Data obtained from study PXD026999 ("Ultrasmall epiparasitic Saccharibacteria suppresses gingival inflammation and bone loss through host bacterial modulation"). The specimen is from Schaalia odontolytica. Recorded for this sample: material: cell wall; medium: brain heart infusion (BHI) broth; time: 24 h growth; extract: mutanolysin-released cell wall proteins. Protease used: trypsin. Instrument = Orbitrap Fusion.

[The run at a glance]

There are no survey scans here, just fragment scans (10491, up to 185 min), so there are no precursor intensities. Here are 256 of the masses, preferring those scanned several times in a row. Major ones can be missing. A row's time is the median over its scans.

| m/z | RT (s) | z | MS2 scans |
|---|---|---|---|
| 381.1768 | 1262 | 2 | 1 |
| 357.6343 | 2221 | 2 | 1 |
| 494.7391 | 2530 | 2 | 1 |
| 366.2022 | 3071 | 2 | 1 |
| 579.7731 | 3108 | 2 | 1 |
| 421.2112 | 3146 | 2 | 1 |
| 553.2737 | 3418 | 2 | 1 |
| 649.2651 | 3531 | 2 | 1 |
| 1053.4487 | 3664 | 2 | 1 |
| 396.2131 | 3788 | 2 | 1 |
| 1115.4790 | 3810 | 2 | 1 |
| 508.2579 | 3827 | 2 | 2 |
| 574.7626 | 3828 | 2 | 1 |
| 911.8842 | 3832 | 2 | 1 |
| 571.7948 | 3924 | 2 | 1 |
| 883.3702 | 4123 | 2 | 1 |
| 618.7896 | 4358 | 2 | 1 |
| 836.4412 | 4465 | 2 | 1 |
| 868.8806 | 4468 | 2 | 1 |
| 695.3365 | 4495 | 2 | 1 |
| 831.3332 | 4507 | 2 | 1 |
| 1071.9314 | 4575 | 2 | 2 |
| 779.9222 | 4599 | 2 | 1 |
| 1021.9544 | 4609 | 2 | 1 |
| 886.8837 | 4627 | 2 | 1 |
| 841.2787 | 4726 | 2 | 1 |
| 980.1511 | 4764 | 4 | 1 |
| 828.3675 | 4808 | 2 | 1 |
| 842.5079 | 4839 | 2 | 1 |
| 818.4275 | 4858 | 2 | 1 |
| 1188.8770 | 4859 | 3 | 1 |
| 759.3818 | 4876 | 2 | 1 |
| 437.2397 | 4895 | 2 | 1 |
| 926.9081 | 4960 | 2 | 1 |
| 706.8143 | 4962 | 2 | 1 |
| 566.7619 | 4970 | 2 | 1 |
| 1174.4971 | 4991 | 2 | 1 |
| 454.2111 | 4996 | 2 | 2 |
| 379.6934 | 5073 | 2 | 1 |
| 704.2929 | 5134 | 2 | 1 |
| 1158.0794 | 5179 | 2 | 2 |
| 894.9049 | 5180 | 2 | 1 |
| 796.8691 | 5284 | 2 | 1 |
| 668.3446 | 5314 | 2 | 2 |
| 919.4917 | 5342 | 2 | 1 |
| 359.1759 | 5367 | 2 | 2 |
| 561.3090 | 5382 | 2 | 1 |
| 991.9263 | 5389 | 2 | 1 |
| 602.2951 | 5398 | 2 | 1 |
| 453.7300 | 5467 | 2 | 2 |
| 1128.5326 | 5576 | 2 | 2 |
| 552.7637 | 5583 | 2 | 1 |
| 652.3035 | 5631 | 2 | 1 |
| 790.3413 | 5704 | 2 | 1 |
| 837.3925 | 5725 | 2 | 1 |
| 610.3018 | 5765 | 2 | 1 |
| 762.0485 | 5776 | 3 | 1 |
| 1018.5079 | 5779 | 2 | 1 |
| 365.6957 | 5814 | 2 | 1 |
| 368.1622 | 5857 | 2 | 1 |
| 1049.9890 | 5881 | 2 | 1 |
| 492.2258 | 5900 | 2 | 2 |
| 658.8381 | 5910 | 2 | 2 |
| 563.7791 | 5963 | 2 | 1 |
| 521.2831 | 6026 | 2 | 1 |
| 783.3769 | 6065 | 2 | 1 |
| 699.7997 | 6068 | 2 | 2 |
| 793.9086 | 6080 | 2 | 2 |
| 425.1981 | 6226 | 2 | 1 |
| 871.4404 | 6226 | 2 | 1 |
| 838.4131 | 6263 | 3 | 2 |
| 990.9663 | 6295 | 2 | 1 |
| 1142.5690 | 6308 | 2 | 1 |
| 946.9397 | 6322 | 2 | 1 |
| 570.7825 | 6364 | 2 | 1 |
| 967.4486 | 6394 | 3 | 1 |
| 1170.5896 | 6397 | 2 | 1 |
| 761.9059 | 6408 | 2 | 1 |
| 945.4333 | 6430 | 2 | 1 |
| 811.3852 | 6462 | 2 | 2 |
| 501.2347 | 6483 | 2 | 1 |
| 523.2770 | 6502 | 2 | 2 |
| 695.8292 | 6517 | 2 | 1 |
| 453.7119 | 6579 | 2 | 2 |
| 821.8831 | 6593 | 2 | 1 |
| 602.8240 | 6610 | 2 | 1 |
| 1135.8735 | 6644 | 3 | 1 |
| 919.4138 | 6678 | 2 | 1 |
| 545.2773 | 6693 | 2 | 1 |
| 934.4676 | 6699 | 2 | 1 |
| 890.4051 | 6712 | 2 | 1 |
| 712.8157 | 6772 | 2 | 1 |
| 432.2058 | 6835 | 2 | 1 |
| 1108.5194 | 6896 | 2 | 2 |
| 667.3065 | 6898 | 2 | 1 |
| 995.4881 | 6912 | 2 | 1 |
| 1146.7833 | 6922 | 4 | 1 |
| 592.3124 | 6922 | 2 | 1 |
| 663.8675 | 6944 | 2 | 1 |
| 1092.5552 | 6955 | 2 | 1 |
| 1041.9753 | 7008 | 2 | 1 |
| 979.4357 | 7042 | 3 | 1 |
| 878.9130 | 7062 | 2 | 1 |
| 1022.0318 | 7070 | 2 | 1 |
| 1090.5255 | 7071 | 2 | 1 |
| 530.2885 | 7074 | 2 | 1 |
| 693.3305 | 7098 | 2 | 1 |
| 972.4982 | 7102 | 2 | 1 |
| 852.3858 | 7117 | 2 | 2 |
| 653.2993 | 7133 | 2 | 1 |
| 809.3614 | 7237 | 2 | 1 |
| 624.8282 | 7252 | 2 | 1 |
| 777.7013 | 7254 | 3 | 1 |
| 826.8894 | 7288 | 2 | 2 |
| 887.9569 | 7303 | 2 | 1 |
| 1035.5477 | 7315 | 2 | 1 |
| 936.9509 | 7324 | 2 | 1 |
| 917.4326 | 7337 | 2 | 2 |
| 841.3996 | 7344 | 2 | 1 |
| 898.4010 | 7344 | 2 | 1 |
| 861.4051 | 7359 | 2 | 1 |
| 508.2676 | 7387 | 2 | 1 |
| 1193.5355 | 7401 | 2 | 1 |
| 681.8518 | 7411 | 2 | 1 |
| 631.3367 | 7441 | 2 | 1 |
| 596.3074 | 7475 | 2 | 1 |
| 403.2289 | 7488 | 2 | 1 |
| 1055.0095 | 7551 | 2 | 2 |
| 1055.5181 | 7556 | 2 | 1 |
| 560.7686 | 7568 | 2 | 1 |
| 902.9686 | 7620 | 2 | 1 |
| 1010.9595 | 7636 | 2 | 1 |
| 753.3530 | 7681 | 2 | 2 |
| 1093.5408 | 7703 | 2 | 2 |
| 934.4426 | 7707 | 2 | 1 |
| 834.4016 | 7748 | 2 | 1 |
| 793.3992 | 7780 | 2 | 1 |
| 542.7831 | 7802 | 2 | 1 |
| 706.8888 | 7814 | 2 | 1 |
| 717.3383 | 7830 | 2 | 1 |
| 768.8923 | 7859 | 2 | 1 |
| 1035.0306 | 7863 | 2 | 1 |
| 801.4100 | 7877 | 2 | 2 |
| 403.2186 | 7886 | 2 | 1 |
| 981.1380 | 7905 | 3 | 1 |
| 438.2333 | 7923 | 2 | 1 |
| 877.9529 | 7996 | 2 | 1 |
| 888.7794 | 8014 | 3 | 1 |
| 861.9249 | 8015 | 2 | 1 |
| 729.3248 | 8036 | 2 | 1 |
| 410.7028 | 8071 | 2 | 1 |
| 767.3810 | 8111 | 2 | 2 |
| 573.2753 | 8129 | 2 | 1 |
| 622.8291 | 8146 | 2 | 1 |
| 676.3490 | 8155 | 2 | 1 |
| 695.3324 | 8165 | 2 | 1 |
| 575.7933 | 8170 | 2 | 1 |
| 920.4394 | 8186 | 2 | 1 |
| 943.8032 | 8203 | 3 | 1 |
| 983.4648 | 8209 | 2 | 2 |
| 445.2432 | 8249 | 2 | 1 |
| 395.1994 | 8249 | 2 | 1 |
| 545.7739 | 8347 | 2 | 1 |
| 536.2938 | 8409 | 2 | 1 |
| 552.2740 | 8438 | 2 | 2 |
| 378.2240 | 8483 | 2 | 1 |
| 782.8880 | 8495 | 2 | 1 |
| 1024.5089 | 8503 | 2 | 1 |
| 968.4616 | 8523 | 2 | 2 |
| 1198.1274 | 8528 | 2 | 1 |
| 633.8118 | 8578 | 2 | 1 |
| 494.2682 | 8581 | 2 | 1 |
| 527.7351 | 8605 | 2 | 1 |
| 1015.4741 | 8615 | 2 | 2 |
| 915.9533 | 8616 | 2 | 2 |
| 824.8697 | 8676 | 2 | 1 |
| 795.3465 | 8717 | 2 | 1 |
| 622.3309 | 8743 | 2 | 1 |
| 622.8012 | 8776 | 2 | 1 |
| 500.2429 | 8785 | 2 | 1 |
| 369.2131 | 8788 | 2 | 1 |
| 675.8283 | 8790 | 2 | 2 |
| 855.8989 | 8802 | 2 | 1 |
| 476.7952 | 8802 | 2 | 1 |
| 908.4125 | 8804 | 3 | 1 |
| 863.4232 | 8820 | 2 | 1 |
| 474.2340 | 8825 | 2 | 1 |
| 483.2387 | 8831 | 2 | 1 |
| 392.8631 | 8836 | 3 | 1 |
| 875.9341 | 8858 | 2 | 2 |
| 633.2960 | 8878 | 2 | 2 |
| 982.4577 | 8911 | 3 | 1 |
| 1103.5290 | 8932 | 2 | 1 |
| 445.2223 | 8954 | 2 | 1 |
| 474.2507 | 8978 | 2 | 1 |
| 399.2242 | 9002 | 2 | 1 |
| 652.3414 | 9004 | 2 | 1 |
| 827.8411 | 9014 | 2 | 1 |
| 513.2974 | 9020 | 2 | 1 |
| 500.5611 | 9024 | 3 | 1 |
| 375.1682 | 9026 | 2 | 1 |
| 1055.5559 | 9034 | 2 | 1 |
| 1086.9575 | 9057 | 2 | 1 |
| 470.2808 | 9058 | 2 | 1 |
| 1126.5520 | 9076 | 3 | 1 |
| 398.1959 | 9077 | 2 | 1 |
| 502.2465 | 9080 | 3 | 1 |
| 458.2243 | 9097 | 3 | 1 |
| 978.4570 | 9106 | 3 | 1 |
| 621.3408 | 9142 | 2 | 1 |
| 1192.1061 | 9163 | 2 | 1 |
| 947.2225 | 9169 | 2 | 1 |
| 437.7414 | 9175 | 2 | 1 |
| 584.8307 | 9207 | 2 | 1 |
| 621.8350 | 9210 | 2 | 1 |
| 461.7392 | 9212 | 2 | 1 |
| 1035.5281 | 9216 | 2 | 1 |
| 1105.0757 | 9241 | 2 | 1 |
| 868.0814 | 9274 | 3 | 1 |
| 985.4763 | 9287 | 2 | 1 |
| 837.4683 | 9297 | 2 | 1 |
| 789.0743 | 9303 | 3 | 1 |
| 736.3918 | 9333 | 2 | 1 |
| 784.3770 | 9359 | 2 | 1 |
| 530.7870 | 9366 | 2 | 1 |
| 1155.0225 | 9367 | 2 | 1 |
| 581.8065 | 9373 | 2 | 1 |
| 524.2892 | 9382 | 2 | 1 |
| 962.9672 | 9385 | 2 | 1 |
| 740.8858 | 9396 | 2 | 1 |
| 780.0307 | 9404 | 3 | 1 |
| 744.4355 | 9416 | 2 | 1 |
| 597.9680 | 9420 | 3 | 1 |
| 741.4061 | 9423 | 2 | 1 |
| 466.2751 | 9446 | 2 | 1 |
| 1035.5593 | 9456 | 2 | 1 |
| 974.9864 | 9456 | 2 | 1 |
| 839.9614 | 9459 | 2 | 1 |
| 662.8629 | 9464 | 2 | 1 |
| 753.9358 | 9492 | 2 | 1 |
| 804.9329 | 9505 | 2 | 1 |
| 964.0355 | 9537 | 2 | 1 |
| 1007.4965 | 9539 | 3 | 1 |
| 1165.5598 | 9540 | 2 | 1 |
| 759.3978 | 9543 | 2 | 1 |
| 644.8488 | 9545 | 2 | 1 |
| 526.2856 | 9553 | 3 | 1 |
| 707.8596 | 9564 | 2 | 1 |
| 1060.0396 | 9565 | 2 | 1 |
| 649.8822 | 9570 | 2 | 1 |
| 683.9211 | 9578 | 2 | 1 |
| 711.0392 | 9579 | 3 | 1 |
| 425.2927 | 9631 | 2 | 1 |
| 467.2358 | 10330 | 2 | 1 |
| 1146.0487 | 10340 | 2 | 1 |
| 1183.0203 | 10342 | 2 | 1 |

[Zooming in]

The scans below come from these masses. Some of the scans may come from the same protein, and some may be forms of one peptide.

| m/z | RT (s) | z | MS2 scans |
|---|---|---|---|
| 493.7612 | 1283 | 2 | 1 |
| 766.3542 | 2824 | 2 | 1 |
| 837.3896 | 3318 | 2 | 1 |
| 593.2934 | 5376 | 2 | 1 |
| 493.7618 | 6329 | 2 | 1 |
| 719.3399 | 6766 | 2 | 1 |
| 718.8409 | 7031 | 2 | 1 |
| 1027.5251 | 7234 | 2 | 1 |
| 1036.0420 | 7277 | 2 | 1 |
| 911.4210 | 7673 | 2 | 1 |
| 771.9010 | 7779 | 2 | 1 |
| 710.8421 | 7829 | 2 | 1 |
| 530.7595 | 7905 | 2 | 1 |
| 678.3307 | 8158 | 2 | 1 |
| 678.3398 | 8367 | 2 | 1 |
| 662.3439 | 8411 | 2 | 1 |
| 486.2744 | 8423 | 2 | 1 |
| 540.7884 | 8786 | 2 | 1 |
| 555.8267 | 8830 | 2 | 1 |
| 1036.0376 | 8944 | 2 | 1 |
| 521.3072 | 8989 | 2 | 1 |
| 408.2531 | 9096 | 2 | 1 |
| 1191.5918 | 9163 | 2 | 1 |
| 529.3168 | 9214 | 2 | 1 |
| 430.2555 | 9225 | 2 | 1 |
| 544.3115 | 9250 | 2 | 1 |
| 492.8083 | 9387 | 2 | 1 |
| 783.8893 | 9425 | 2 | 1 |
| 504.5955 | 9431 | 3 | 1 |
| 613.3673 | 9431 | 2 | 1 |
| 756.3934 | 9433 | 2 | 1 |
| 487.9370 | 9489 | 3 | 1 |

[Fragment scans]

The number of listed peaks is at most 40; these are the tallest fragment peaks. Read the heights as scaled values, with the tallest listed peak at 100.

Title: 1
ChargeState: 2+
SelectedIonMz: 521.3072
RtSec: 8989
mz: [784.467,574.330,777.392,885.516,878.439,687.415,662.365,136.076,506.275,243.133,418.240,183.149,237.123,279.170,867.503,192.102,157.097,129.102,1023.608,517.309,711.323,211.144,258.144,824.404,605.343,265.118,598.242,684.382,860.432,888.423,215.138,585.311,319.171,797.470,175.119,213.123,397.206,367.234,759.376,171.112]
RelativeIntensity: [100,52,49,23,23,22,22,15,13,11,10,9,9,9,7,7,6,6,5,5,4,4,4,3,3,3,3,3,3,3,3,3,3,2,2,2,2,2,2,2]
First choice: GVTPIGVVSGR
Conf.: 0.99
Annotation: a2 at 129.102; b2 at 157.097; int IG at 171.112; y1 at 175.119; int PI-CO at 183.149; int PI at 211.144; b3 at 258.144; y3 at 319.171; int PIGV at 367.234; y4 at 418.240; y5 at 517.309; y6 at 574.330; y7 at 687.415; y8 at 784.467; y9 at 885.516

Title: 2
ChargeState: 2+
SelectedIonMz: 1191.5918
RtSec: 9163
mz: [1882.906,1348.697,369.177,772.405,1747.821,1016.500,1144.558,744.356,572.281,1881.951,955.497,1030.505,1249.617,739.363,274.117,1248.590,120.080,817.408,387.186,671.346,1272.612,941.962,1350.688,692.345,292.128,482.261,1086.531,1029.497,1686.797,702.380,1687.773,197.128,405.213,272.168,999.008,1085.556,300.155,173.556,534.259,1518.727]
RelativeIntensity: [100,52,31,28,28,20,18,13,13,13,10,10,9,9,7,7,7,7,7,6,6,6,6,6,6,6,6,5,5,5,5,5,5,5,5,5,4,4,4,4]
First choice: ADLSLPVGDLEQGAAQDQENIAK
Conf.: 0.90
Annotation: int PV at 197.128; b3 at 300.155; b4-H2O at 369.177; b4 at 387.186; b5-H2O at 482.261; y6 at 702.380; y7 at 817.408; y18++ at 941.962; y9 at 1016.500; y11 at 1144.558; y12 at 1272.612; b14-H2O at 1348.697; y16 at 1686.797; y18 at 1882.906

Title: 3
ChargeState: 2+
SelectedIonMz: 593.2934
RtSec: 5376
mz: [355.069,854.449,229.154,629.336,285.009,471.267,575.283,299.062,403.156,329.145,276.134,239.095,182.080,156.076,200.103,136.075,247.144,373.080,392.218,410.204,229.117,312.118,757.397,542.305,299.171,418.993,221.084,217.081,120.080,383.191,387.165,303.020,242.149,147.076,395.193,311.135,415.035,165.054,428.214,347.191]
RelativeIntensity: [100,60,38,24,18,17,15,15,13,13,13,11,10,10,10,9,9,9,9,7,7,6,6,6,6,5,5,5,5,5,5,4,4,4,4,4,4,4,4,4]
First choice: SENPQSAPAQR selected as M+1
Conf.: 0.90
Annotation: b2 at 217.081; y4 at 471.267; y5 at 542.305; y6 at 629.336; y7 at 757.397; y8 at 854.449

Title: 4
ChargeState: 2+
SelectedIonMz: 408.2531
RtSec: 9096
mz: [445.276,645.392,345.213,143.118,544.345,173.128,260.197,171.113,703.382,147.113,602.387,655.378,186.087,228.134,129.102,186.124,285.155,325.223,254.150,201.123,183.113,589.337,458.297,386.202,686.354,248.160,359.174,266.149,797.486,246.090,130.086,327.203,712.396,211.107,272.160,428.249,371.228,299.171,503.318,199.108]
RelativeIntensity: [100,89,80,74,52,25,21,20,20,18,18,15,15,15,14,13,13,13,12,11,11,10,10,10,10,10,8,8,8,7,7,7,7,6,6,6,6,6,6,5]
First choice: GLTVGQLK
Conf.: 0.99
Annotation: y1-H2O at 129.102; y1-NH3 at 130.086; a2 at 143.118; y1 at 147.113; b2 at 171.113; int TV-CO at 173.128; int TV-H2O at 183.113; int GQ at 186.087; int TV at 201.123; b3-H2O at 254.150; y2 at 260.197; b3 at 272.160; int VGQ at 285.155; int GQL at 299.171; b4 at 371.228; int TVGQ at 386.202; b5 at 428.249; y4 at 445.276; y5 at 544.345; y6 at 645.392

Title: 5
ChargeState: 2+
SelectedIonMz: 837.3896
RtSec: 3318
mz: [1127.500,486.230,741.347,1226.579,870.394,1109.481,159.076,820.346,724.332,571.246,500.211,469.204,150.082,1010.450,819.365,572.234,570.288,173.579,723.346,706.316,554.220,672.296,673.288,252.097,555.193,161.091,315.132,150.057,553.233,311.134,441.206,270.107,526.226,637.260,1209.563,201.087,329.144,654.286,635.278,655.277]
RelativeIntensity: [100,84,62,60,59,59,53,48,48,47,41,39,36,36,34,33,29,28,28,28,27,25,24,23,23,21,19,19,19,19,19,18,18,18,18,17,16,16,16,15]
First choice: ASVNNPSAGGNTGVEASAA
Conf.: 0.90
Annotation: b2 at 159.076; y2 at 161.091; int EA at 201.087; b5-NH3 at 469.204; b5 at 486.230; b8-H2O at 723.346; b8-NH3 at 724.332; b8 at 741.347; b13-H2O at 1109.481; b13 at 1127.500; b14-NH3 at 1209.563; b14 at 1226.579

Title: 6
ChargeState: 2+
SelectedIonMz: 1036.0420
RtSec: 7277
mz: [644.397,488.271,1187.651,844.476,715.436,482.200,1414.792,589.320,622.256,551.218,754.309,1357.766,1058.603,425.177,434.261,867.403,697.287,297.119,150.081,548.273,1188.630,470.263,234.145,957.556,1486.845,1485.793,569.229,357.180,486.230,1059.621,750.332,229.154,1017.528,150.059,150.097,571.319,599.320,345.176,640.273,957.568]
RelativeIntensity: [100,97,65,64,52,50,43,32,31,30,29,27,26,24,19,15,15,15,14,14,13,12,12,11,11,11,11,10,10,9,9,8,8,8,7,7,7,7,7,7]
First choice: QGQQGSAGGIETIEAPISLSK
Conf.: 0.99
Annotation: y2 at 234.145; b3-NH3 at 297.119; b4-NH3 at 425.177; y4 at 434.261; b5-NH3 at 482.200; b6-NH3 at 569.229; b7-NH3 at 640.273; y6 at 644.397; b8-NH3 at 697.287; y7 at 715.436; b9-NH3 at 754.309; y8 at 844.476; b10-NH3 at 867.403; y9 at 957.556; y10 at 1058.603; y11 at 1187.651; y13 at 1357.766; y14 at 1414.792

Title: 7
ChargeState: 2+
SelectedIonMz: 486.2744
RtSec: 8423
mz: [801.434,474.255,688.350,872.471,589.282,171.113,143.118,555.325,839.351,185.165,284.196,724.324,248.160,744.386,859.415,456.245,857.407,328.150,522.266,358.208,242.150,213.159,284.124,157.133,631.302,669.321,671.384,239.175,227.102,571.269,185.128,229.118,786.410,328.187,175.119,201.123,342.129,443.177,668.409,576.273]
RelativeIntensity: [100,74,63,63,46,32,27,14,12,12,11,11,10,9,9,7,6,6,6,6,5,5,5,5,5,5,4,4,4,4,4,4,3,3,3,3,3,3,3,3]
First choice: VALVDPETK
Conf.: 0.99
Annotation: a2 at 143.118; int AL-CO at 157.133; b2 at 171.113; int AL at 185.128; int LV-CO at 185.165; int LV at 213.159; int PE at 227.102; y4-NH3++ at 229.118; y2 at 248.160; b3 at 284.196; int PET at 328.150; int LVD at 328.187; int DPE at 342.129; int DPET at 443.177; y4-H2O at 456.245; y4 at 474.255; y5-H2O at 571.269; y5 at 589.282; y6 at 688.350; y7 at 801.434; y8 at 872.471

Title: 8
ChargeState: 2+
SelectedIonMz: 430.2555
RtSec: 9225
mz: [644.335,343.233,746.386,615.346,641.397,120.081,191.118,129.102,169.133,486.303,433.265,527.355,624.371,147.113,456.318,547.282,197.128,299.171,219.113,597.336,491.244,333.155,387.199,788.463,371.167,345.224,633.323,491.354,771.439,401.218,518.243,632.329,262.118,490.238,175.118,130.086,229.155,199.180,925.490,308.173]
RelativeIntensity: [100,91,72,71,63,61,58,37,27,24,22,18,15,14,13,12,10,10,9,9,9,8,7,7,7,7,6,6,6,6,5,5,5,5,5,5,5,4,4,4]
First choice: AFNALPVK
Conf.: 0.99
Annotation: imm(F) at 120.081; y1-H2O at 129.102; y1-NH3 at 130.086; y1 at 147.113; int PV-CO at 169.133; a2 at 191.118; int PV at 197.128; b2 at 219.113; y2-NH3 at 229.155; int FN at 262.118; int NAL at 299.171; b3 at 333.155; y3 at 343.233; y4 at 456.318; y5 at 527.355; y6-NH3 at 624.371; y6 at 641.397; y7-NH3 at 771.439; y7 at 788.463

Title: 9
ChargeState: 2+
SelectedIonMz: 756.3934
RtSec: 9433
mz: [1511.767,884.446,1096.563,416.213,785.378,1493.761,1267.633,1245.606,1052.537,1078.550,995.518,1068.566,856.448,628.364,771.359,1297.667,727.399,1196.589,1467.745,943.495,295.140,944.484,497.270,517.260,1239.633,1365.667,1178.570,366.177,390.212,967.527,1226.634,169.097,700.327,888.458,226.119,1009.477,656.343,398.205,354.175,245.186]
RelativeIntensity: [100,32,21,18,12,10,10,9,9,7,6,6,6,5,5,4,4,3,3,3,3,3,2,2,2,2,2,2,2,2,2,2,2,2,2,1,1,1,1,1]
First choice: RAEEGLEPLTPGDK
Conf.: 0.90
Annotation: y4-H2O at 398.205; y4 at 416.213; y5 at 517.260; b6 at 656.343; y7 at 727.399; b7 at 785.378; y8 at 856.448; a9 at 967.527; b9 at 995.518; a10 at 1068.566; b10-H2O at 1078.550; b10 at 1096.563; b13 at 1365.667; precursor at 1511.767

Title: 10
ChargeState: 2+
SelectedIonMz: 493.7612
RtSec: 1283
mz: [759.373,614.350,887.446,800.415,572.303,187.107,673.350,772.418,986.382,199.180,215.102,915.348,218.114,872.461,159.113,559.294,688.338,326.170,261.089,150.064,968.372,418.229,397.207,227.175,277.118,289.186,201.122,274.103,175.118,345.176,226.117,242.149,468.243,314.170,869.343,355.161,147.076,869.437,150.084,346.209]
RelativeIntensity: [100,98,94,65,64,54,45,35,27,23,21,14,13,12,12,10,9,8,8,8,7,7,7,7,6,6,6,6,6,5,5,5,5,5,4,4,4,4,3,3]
First choice: VSGEPVEAAK
Conf.: 0.99
Annotation: a2 at 159.113; b2 at 187.107; y2-NH3 at 201.122; b3-H2O at 226.117; int SGE at 274.103; y3 at 289.186; int EPV at 326.170; b4-H2O at 355.161; int PVEA at 397.207; y4 at 418.229; int PVEAA at 468.243; y6 at 614.350; y8 at 800.415; y9-H2O at 869.437; y9 at 887.446

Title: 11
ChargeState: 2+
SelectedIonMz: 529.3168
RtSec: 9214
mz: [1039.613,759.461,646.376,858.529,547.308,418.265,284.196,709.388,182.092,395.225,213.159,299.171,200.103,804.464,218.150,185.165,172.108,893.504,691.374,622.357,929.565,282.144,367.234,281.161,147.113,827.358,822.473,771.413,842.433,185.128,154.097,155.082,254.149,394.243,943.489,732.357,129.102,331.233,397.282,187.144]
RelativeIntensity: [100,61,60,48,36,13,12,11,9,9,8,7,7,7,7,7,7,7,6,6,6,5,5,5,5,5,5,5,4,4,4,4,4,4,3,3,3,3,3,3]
First choice: QAVLVESLAK
Conf.: 0.99
Annotation: y1-H2O at 129.102; y1 at 147.113; a2 at 172.108; b2-H2O at 182.092; int LA at 185.128; int VL-CO at 185.165; b2 at 200.103; int VL at 213.159; y2 at 218.150; b3-H2O at 281.161; b3-NH3 at 282.144; int AVL at 284.196; b3 at 299.171; y3 at 331.233; b4-H2O at 394.243; b4-NH3 at 395.225; y4 at 418.265; y5 at 547.308; b6-H2O at 622.357; y6 at 646.376; b7-H2O at 709.388; y7 at 759.461; b8-H2O at 822.473; y8 at 858.529; b9-H2O at 893.504; y9 at 929.565

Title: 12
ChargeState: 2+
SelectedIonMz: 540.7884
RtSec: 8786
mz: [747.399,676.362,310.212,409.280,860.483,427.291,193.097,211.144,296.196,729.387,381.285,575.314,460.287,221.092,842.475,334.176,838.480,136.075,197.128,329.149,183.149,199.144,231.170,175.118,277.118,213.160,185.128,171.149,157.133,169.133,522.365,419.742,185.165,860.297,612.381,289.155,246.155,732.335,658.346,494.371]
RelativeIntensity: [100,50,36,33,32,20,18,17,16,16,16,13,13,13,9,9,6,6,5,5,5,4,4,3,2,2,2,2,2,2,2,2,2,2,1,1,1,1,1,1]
First choice: GYIATDTLAR
Conf.: 0.99
Annotation: imm(Y) at 136.075; int IA-CO at 157.133; y1 at 175.118; int IA at 185.128; a2 at 193.097; b2 at 221.092; y2 at 246.155; b3 at 334.176; y4 at 460.287; y5 at 575.314; y6-H2O at 658.346; y6 at 676.362; y7-H2O at 729.387; y7 at 747.399; y8-H2O at 842.475; y8 at 860.483

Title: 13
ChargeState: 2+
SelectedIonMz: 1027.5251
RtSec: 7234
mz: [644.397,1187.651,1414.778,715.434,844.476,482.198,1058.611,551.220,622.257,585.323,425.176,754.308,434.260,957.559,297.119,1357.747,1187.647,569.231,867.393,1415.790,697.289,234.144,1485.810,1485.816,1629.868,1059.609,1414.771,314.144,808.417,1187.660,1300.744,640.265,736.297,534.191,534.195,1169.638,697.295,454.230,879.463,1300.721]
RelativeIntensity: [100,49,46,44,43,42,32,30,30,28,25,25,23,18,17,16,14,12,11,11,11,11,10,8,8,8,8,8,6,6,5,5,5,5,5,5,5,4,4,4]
Relative to scan 6, the neutral mass is about 17.03 Da lighter. Shared peaks include that scan's y6, y7, y8, y9, y10, y11, y13 and y14.
First choice: (-17.03)-QGQQGSAGGIETIEAPISLSK
Conf.: 0.99
Annotation: y2 at 234.144; b3 at 297.119; int GQQ at 314.144; b4 at 425.176; y4 at 434.260; b5 at 482.198; b6-H2O at 551.220; b6 at 569.231; y11-H2O++ at 585.323; b7-H2O at 622.257; b7 at 640.265; y6 at 644.397; b8 at 697.289; y7 at 715.434; b9-H2O at 736.297; b9 at 754.308; y8 at 844.476; b10 at 867.393; y18++ at 879.463; y9 at 957.559; y10 at 1058.611; y10 13C at 1059.609; y11-H2O at 1169.638; y11 at 1187.651; y12 at 1300.744; y13 at 1357.747; y14 at 1414.778; y14 13C at 1415.790; y15 at 1485.816; y17 at 1629.868

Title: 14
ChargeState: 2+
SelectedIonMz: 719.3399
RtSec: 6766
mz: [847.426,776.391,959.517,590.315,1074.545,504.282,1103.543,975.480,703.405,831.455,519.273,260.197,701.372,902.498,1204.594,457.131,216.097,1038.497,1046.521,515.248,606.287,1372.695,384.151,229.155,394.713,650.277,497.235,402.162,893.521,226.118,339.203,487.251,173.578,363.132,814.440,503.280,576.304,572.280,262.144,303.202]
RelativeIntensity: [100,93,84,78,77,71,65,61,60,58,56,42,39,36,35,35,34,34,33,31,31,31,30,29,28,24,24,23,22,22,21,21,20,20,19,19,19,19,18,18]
First choice: SGAM(+15.99)DGAQLSAEGVK selected as M+1
Conf.: 0.99
Annotation: b3 at 216.097; y2-NH3 at 229.155; y3 at 303.202; b4 at 363.132; y5 at 503.280; y5 13C at 504.282; y6 at 590.315; y7 at 703.405; y8-NH3 at 814.440; y8 at 831.455; y9 at 902.498; y10 at 959.517; y11 at 1074.545

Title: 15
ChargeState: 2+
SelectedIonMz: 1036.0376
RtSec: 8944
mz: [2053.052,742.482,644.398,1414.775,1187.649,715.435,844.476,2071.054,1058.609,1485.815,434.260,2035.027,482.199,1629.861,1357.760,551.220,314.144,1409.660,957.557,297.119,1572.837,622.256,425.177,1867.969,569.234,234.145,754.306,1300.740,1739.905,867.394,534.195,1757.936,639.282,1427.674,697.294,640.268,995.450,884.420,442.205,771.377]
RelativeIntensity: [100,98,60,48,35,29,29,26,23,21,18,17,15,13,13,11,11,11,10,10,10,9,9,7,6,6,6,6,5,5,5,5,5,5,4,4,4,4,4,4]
Same precursor as scan 6, but 28 min later. Shared peaks include scan 6's y6, y7, y8, y9, y10, y11, y13 and y14.
First choice: QGQQGSAGGIETIEAPISLSK
Conf.: 0.99
Annotation: y2 at 234.145; b3-NH3 at 297.119; b3 at 314.144; b4-NH3 at 425.177; y4 at 434.260; b4 at 442.205; b5-NH3 at 482.199; b6-NH3 at 569.234; b7-H2O at 639.282; b7-NH3 at 640.268; y6 at 644.398; b8-NH3 at 697.294; y7 at 715.435; b9-NH3 at 754.306; y8 at 844.476; b10-NH3 at 867.394; b10 at 884.420; y9 at 957.557; b11-H2O at 995.450; y10 at 1058.609; y11 at 1187.649; y12 at 1300.740; y13 at 1357.760; b15-H2O at 1409.660; y14 at 1414.775; b15 at 1427.674; y15 at 1485.815; y16 at 1572.837; y17 at 1629.861; y18-H2O at 1739.905; y18 at 1757.936; y19-H2O at 1867.969; precursor at 2071.054

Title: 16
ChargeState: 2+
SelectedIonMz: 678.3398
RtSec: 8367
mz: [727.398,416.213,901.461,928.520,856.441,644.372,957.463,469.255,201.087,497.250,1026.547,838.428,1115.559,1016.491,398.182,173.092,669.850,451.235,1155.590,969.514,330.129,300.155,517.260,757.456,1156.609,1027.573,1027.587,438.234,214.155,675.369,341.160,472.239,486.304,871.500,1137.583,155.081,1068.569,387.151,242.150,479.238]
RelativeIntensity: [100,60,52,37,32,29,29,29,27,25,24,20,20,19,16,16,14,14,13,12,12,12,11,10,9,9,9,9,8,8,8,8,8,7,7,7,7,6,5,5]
Against scan 9, the neutral mass is about 156.11 Da lighter. The peaks in common include that scan's y4, y5, y7 and y8.
First choice: AEEGLEPLTPGDK
Conf.: 0.99
Annotation: int PG at 155.081; a2 at 173.092; b2 at 201.087; int EGL at 300.155; b3 at 330.129; b4 at 387.151; y4 at 416.213; y5 at 517.260; y7 at 727.398; y8-H2O at 838.428; y8 at 856.441; y10 at 1026.547; y11-H2O at 1137.583; y11 at 1155.590

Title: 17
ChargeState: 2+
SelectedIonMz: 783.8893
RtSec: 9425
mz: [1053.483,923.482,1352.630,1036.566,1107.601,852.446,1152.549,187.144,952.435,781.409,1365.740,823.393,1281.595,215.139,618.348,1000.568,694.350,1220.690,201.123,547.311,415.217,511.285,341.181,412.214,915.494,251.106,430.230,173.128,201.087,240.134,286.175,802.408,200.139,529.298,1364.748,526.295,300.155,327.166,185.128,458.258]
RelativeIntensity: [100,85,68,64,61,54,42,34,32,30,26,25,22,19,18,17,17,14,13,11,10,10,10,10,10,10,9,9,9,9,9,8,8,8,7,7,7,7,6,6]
First choice: TIAEVTEEYENLR
Conf.: 0.99
Annotation: int VT-CO at 173.128; int IA at 185.128; a2 at 187.144; int AE at 201.087; int VT at 201.123; b2 at 215.139; b3 at 286.175; int AEV at 300.155; b4 at 415.217; y5 at 694.350; y6 at 823.393; y7 at 952.435; y8 at 1053.483; y9 at 1152.549; y10 at 1281.595; y11 at 1352.630

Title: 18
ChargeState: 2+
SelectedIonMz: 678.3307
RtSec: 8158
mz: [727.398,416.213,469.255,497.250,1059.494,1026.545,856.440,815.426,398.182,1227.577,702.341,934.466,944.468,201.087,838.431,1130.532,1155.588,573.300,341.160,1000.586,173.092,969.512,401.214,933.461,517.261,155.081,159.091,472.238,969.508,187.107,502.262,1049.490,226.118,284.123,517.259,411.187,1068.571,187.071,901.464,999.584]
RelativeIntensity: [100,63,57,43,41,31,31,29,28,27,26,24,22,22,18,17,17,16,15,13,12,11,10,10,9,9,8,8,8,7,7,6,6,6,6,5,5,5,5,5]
Same precursor as scan 16, but 3 min earlier. Shared peaks include scan 16's b2, y4, y5, y7, y8, y10 and y11.
First choice: AEEGLEPLTPGDK
Conf.: 0.90
Annotation: a2 at 173.092; b2 at 201.087; y4 at 416.213; y5 at 517.261; y7 at 727.398; y8-H2O at 838.431; y8 at 856.440; y10 at 1026.545; y11 at 1155.588
Looks chimeric with: AGPADELEATPER (2+), giving b3 at 226.118; y3 at 401.214; y4 at 502.262; y5 at 573.300; y6 at 702.341; y7 at 815.426; y8 at 944.468; y9 at 1059.494; y10 at 1130.532; y11 at 1227.577

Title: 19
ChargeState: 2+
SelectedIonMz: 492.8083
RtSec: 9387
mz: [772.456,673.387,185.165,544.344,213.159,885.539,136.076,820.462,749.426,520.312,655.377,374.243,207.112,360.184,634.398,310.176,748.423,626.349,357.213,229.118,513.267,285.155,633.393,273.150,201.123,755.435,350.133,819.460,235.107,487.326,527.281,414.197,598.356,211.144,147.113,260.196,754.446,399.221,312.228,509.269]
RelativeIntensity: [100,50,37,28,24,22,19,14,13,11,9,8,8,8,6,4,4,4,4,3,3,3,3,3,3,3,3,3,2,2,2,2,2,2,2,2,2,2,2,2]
First choice: VLVEGINLK
Conf.: 0.99
Annotation: y1 at 147.113; a2 at 185.165; int VE-CO at 201.123; b2 at 213.159; int VE at 229.118; y2 at 260.196; int GIN at 285.155; b3 at 312.228; y3-NH3 at 357.213; y3 at 374.243; int LVEG at 399.221; int EGIN at 414.197; y4 at 487.326; y5 at 544.344; y6-H2O at 655.377; y6 at 673.387; y7-H2O at 754.446; y7-NH3 at 755.435; y7 at 772.456; y8 at 885.539

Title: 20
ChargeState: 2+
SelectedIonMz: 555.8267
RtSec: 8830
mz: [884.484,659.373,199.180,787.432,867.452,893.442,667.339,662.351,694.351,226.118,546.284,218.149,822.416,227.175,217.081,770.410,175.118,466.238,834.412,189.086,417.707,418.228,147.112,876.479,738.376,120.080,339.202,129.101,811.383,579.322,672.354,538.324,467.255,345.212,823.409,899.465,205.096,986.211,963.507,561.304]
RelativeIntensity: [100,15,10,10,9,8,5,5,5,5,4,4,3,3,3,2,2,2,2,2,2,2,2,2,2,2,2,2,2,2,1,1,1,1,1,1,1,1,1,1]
First choice: LLPQIQAEAK
Conf.: 0.90
Annotation: y1-H2O at 129.101; y1 at 147.112; a2 at 199.180; y2 at 218.149; int PQ at 226.118; b2 at 227.175; int LPQ at 339.202; y4 at 418.228; y5 at 546.284; y6 at 659.373; int PQIQAE at 667.339; y7-NH3 at 770.410; y7 at 787.432; y8-NH3 at 867.452; b8-NH3 at 876.479; y8 at 884.484

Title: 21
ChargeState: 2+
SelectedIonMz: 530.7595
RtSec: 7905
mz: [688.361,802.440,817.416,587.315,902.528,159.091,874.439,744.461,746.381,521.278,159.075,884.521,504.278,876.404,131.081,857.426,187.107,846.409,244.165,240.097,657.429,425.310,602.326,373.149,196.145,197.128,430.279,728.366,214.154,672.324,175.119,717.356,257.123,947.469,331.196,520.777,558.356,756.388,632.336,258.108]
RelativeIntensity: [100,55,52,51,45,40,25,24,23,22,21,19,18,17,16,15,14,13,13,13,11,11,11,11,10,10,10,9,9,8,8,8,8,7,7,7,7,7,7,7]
First choice: DAWTGGAASPK
Conf.: 0.99
Annotation: a2 at 159.075; imm(W) at 159.091; y2 at 244.165; int GGAA at 257.123; y3 at 331.196; b3 at 373.149; y7 at 587.315; y8 at 688.361; y9 at 874.439

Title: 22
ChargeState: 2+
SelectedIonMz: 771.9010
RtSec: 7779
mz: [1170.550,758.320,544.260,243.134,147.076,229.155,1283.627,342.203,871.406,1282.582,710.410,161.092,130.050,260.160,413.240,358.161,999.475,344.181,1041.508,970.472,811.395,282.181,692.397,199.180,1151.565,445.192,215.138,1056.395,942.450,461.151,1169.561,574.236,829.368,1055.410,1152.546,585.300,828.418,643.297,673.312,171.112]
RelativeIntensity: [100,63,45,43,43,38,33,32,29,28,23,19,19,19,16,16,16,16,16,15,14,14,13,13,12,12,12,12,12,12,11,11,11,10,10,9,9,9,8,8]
First choice: IEVAPSISEEDLVAA
Conf.: 0.98
Annotation: y2 at 161.092; a2 at 215.138; b2 at 243.134; y3 at 260.160; b3 at 342.203; int EDL at 358.161; b4 at 413.240; int SEED at 461.151; int PSISEE at 643.297; b7-H2O at 692.397; b7 at 710.410; b11-H2O at 1152.546; b11 at 1170.550; b12 at 1283.627

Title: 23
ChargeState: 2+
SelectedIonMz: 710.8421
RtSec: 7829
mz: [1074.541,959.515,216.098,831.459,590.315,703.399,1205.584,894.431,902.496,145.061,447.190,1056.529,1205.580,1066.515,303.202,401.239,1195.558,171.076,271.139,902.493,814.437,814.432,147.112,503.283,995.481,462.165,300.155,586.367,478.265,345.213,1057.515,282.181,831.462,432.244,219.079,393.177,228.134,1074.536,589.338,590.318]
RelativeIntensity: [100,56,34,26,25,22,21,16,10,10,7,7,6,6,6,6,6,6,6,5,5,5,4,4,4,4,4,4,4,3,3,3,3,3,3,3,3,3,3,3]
First choice: SGAMDGAQLSAEGVK
Conf.: 0.99
Annotation: b2 at 145.061; y1 at 147.112; b3 at 216.098; y3 at 303.202; y4 at 432.244; b5 at 462.165; y5 at 503.283; y6 at 590.315; y7 at 703.399; y8-NH3 at 814.432; y8 at 831.459; y9 at 902.493; y10 at 959.515; y11-H2O at 1056.529; y11-NH3 at 1057.515; y11 at 1074.541; y12 at 1205.584

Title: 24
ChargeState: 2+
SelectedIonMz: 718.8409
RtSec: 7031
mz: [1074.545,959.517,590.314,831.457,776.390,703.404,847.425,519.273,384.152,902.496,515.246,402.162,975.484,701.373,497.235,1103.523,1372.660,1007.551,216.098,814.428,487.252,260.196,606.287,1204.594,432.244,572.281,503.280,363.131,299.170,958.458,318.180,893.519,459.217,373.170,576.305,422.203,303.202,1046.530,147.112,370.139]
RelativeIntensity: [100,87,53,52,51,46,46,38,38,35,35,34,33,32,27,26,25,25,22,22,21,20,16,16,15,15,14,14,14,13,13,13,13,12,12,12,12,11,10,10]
Relative to scan 23, the neutral mass is about 16.00 Da heavier. The peaks in common include scan 23's y4, y5, y6, y7, y8, y9, y10 and y11.
First choice: SGAM(+15.99)DGAQLSAEGVK
Conf.: 0.99
Annotation: y1 at 147.112; b3 at 216.098; y3 at 303.202; b4 at 363.131; y4 at 432.244; y5 at 503.280; y6 at 590.314; y7 at 703.404; y8-NH3 at 814.428; y8 at 831.457; y9 at 902.496; y10 at 959.517; y11 at 1074.545

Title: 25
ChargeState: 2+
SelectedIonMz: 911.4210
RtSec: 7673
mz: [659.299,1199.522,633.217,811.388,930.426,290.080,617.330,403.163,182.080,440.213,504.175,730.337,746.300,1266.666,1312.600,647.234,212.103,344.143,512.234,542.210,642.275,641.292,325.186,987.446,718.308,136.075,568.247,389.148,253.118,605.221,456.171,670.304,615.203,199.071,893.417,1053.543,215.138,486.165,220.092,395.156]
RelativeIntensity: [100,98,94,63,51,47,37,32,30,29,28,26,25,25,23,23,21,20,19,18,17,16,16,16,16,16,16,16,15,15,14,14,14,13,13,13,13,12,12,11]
First choice: TIGPADDPYGPDLEAGAY
Conf.: 0.85
Annotation: imm(Y) at 136.075; y1 at 182.080; b2 at 215.138; y2 at 253.118; b7 at 670.304; b9 at 930.426; b10 at 987.446; b12 at 1199.522; b13 at 1312.600

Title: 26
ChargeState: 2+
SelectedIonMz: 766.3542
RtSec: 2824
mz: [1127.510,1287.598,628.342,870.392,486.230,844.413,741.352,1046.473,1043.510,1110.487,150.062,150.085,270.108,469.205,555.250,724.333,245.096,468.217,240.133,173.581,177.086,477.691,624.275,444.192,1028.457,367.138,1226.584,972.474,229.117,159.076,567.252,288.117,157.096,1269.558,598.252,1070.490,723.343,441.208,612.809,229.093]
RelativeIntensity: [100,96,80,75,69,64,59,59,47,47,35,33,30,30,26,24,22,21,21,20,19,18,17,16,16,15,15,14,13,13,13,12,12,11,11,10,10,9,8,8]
Compared with scan 5, this peptide measures about 142.07 Da lighter. Recurring here: scan 5's b2, b5, b8, b13 and b14.
First choice: ASVNNPSAGGNTGVEAS
Conf.: 0.90
Annotation: int GV at 157.096; b2 at 159.076; y2 at 177.086; int NN at 229.093; int VE at 229.117; b3-H2O at 240.133; y3-H2O at 288.117; b5-H2O at 468.217; b5-NH3 at 469.205; b5 at 486.230; b8-H2O at 723.343; b8-NH3 at 724.333; b8 at 741.352; y12-H2O at 1028.457; y12 at 1046.473; b12 at 1070.490; b13-NH3 at 1110.487; b13 at 1127.510; b14 at 1226.584

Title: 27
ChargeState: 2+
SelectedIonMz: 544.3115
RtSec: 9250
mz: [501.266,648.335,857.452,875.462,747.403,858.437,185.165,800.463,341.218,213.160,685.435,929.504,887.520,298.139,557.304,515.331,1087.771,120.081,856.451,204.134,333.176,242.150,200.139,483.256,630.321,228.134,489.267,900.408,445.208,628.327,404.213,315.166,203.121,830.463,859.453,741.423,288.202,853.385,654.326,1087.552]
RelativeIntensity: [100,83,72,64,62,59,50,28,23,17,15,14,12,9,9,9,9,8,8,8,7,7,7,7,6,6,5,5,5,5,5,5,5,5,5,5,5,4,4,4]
First choice: VIQVFPAEGK
Conf.: 0.99
Annotation: imm(F) at 120.081; a2 at 185.165; int QV-CO at 200.139; y2 at 204.134; b2 at 213.160; int QV at 228.134; int IQ at 242.150; int PAE at 298.139; y3-H2O at 315.166; y3 at 333.176; b3 at 341.218; y4 at 404.213; int FPAE at 445.208; y5-H2O at 483.256; y5 at 501.266; y6-H2O at 630.321; y6 at 648.335; y7 at 747.403; y8-H2O at 857.452; y8-NH3 at 858.437; y8 at 875.462

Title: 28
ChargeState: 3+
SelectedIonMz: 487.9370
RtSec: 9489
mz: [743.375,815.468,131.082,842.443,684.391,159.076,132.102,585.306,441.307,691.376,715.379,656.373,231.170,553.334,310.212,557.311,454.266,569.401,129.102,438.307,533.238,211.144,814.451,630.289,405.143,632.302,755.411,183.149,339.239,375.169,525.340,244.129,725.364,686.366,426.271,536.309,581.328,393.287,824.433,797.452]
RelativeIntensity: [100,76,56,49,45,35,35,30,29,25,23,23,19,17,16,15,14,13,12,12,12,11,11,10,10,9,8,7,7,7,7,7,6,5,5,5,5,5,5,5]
First choice: TGEEIKIPAGYGVK
Conf.: 0.60
Annotation: y1-H2O at 129.102; a2 at 131.082; b2 at 159.076; y7 at 691.376

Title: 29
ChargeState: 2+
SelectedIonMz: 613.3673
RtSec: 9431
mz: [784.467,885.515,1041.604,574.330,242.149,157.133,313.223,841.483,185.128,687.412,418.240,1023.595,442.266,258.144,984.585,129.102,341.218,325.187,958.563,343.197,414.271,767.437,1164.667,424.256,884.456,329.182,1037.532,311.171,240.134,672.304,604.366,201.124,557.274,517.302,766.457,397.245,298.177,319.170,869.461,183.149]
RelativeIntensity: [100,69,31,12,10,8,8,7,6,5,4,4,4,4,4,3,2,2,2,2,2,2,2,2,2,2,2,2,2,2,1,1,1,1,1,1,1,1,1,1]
Against scan 1, the neutral mass is about 184.12 Da heavier. Recurring here: that scan's y3, y4, y6, y7, y8 and y9. Moved by the same mass: that scan's b2 to 341.218 (b4 here), b3 to 442.266 (b5 here).
First choice: ALGVTPIGVVSGR
Conf.: 0.99
Annotation: a2 at 157.133; b2 at 185.128; int VT at 201.124; int GVT-H2O at 240.134; b3 at 242.149; int GVT at 258.144; int VTP at 298.177; a4 at 313.223; y3 at 319.170; b4 at 341.218; int GVVS at 343.197; a5 at 414.271; y4 at 418.240; b5-H2O at 424.256; b5 at 442.266; y6 at 574.330; precursor-H2O++ at 604.366; y7 at 687.412; y8-H2O at 766.457; y8-NH3 at 767.437; y8 at 784.467; y9 at 885.515; y10 at 984.585; y11-H2O at 1023.595; y11 at 1041.604

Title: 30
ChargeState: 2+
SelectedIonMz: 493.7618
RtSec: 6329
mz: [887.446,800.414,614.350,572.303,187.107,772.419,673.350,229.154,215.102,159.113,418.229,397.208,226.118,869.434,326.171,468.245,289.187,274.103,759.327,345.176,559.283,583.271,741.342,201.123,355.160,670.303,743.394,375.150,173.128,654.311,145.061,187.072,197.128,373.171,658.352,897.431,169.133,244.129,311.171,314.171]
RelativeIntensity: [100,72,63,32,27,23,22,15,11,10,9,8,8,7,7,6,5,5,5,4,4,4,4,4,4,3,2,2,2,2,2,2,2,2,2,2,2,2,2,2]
Same precursor as scan 10, but 84 min later. Shared peaks include that scan's b2, y3, y4, y6, y8 and y9.
First choice: VSGEPVEAAK
Conf.: 0.99
Annotation: int SG at 145.061; a2 at 159.113; int PV-CO at 169.133; int GE at 187.072; b2 at 187.107; int PV at 197.128; y2-NH3 at 201.123; b3-H2O at 226.118; b3 at 244.129; int SGE at 274.103; y3 at 289.187; int EPV at 326.171; a4 at 345.176; b4-H2O at 355.160; b4 at 373.171; int PVEA at 397.208; y4 at 418.229; int PVEAA at 468.245; y6 at 614.350; y7 at 743.394; y8 at 800.414; y9-H2O at 869.434; y9 at 887.446

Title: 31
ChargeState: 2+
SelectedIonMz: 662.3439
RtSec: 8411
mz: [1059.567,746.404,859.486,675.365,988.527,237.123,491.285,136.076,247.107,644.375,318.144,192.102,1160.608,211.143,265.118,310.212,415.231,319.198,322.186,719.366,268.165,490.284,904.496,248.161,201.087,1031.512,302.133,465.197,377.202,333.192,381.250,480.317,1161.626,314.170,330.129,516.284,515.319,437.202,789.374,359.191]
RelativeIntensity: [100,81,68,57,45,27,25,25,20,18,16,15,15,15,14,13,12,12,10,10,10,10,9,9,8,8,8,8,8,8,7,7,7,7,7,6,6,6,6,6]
First choice: YTAELAGQIETK
Conf.: 0.99
Annotation: imm(Y) at 136.076; int AE at 201.087; a2 at 237.123; b2-H2O at 247.107; y2 at 248.161; b2 at 265.118; int TAE at 302.133; int AEL at 314.170; b3-H2O at 318.144; y3-H2O at 359.191; y3 at 377.202; a4 at 437.202; b4 at 465.197; y4 at 490.284; y6 at 675.365; y7 at 746.404; y8 at 859.486; y9 at 988.527; y10 at 1059.567; y11 at 1160.608

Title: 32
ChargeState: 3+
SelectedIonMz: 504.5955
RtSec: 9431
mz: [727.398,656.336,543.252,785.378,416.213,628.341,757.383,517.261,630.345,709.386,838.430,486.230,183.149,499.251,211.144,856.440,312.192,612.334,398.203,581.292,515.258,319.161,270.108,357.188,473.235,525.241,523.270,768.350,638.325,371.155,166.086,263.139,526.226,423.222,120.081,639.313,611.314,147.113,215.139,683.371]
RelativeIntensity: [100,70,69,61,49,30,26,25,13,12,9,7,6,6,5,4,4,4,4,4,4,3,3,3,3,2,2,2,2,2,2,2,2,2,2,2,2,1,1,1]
Same neutral mass as scan 9, at another charge and at about the same time. The peaks in common include scan 9's b6, b7, y4, y5, y7 and y8.
First choice: RAEEGLEPLTPGDK
Conf.: 0.99
Annotation: y1 at 147.113; int PL-CO at 183.149; int PL at 211.144; int LT at 215.139; int PGD at 270.108; int PLT at 312.192; y3 at 319.161; b3 at 357.188; int TPGD at 371.155; y4-H2O at 398.203; y4 at 416.213; b4 at 486.230; y5-H2O at 499.251; a5 at 515.258; y5 at 517.261; b5-H2O at 525.241; b5-NH3 at 526.226; b5 at 543.252; int PLTPGD at 581.292; y6-H2O at 612.334; a6 at 628.341; y6 at 630.345; b6-H2O at 638.325; b6-NH3 at 639.313; b6 at 656.336; y7-H2O at 709.386; y7 at 727.398; a7 at 757.383; b7-NH3 at 768.350; b7 at 785.378; y8-H2O at 838.430; y8 at 856.440

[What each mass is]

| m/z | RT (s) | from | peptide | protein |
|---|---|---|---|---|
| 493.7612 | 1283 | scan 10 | VSGEPVEAAK | rplJ |
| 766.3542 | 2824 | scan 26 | ASVNNPSAGGNTGVEAS | ABC transporter substrate-binding protein (A0A857A6H1) |
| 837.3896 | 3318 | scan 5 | ASVNNPSAGGNTGVEASAA | ABC transporter substrate-binding protein (A0A857A6H1) |
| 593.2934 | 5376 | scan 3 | SENPQSAPAQR selected as M+1 | leuS |
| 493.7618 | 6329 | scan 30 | VSGEPVEAAK | rplJ |
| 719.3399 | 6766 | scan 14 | SGAM(+15.99)DGAQLSAEGVK selected as M+1 | rplJ |
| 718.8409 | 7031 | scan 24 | SGAM(+15.99)DGAQLSAEGVK | rplJ |
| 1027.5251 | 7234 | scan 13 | (-17.03)-QGQQGSAGGIETIEAPISLSK | rplX |
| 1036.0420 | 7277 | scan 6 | QGQQGSAGGIETIEAPISLSK | rplX |
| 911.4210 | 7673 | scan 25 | TIGPADDPYGPDLEAGAY | leuS |
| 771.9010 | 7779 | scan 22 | IEVAPSISEEDLVAA | leuS |
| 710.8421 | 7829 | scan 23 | SGAMDGAQLSAEGVK | rplJ |
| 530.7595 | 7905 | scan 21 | DAWTGGAASPK | leuS |
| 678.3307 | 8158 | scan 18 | AEEGLEPLTPGDK | rplX |
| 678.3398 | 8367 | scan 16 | AEEGLEPLTPGDK | rplX |
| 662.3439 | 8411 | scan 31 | YTAELAGQIETK | leuS |
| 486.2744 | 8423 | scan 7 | VALVDPETK | rplX |
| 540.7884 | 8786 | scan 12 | GYIATDTLAR | leuS |
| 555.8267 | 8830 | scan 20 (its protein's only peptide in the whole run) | LLPQIQAEAK | ilvE (rests on one peptide) |
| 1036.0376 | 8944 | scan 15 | QGQQGSAGGIETIEAPISLSK | rplX |
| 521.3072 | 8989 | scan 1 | GVTPIGVVSGR | ABC transporter substrate-binding protein (A0A857A6H1) |
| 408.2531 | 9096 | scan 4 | GLTVGQLK | rplJ |
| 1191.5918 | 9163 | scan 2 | ADLSLPVGDLEQGAAQDQENIAK | PAC2 family protein (A0A857A9W3) |
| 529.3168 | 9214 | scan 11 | QAVLVESLAK | hup |
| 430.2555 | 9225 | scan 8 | AFNALPVK | rplJ |
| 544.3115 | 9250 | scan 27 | VIQVFPAEGK | rplX |
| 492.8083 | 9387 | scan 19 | VLVEGINLK | rplX |
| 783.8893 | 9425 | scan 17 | TIAEVTEEYENLR | leuS |
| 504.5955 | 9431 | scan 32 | RAEEGLEPLTPGDK | rplX |
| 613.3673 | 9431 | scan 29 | ALGVTPIGVVSGR | ABC transporter substrate-binding protein (A0A857A6H1) |
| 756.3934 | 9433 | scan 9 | RAEEGLEPLTPGDK | rplX |
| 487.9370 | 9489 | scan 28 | TGEEIKIPAGYGVK (uncertain) | hup, if the peptide is right |

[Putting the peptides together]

- Scans 1, 5, 26 and 29: 4 peptides of ABC transporter substrate-binding protein (FOC40_05740, A0A857A6H1). These scans cover residues 78-90 and 273-291 of its 345 residues.
- Scans 3, 12, 17, 21, 22, 25 and 31: 7 peptides of Leucine--tRNA ligase (leuS, A0A0V8RSV4). These scans cover residues 2-24, 75-84, 374-384, 468-485, 830-842 and 929-943 of its 976 residues.
- Scans 4, 8, 10, 14, 23, 24 and 30: 4 peptides of Large ribosomal subunit protein uL10 (rplJ, A0A0V8S0A6). These scans cover residues 30-37, 82-91, 107-121 and 150-157 of its 174 residues.
- Scans 6, 7, 9, 13, 15, 16, 18, 19, 27 and 32: 6 peptides of Large ribosomal subunit protein uL24 (rplX, A0A0V8RY30). These scans cover residues 31-44, 50-68 and 74-103 of its 143 residues.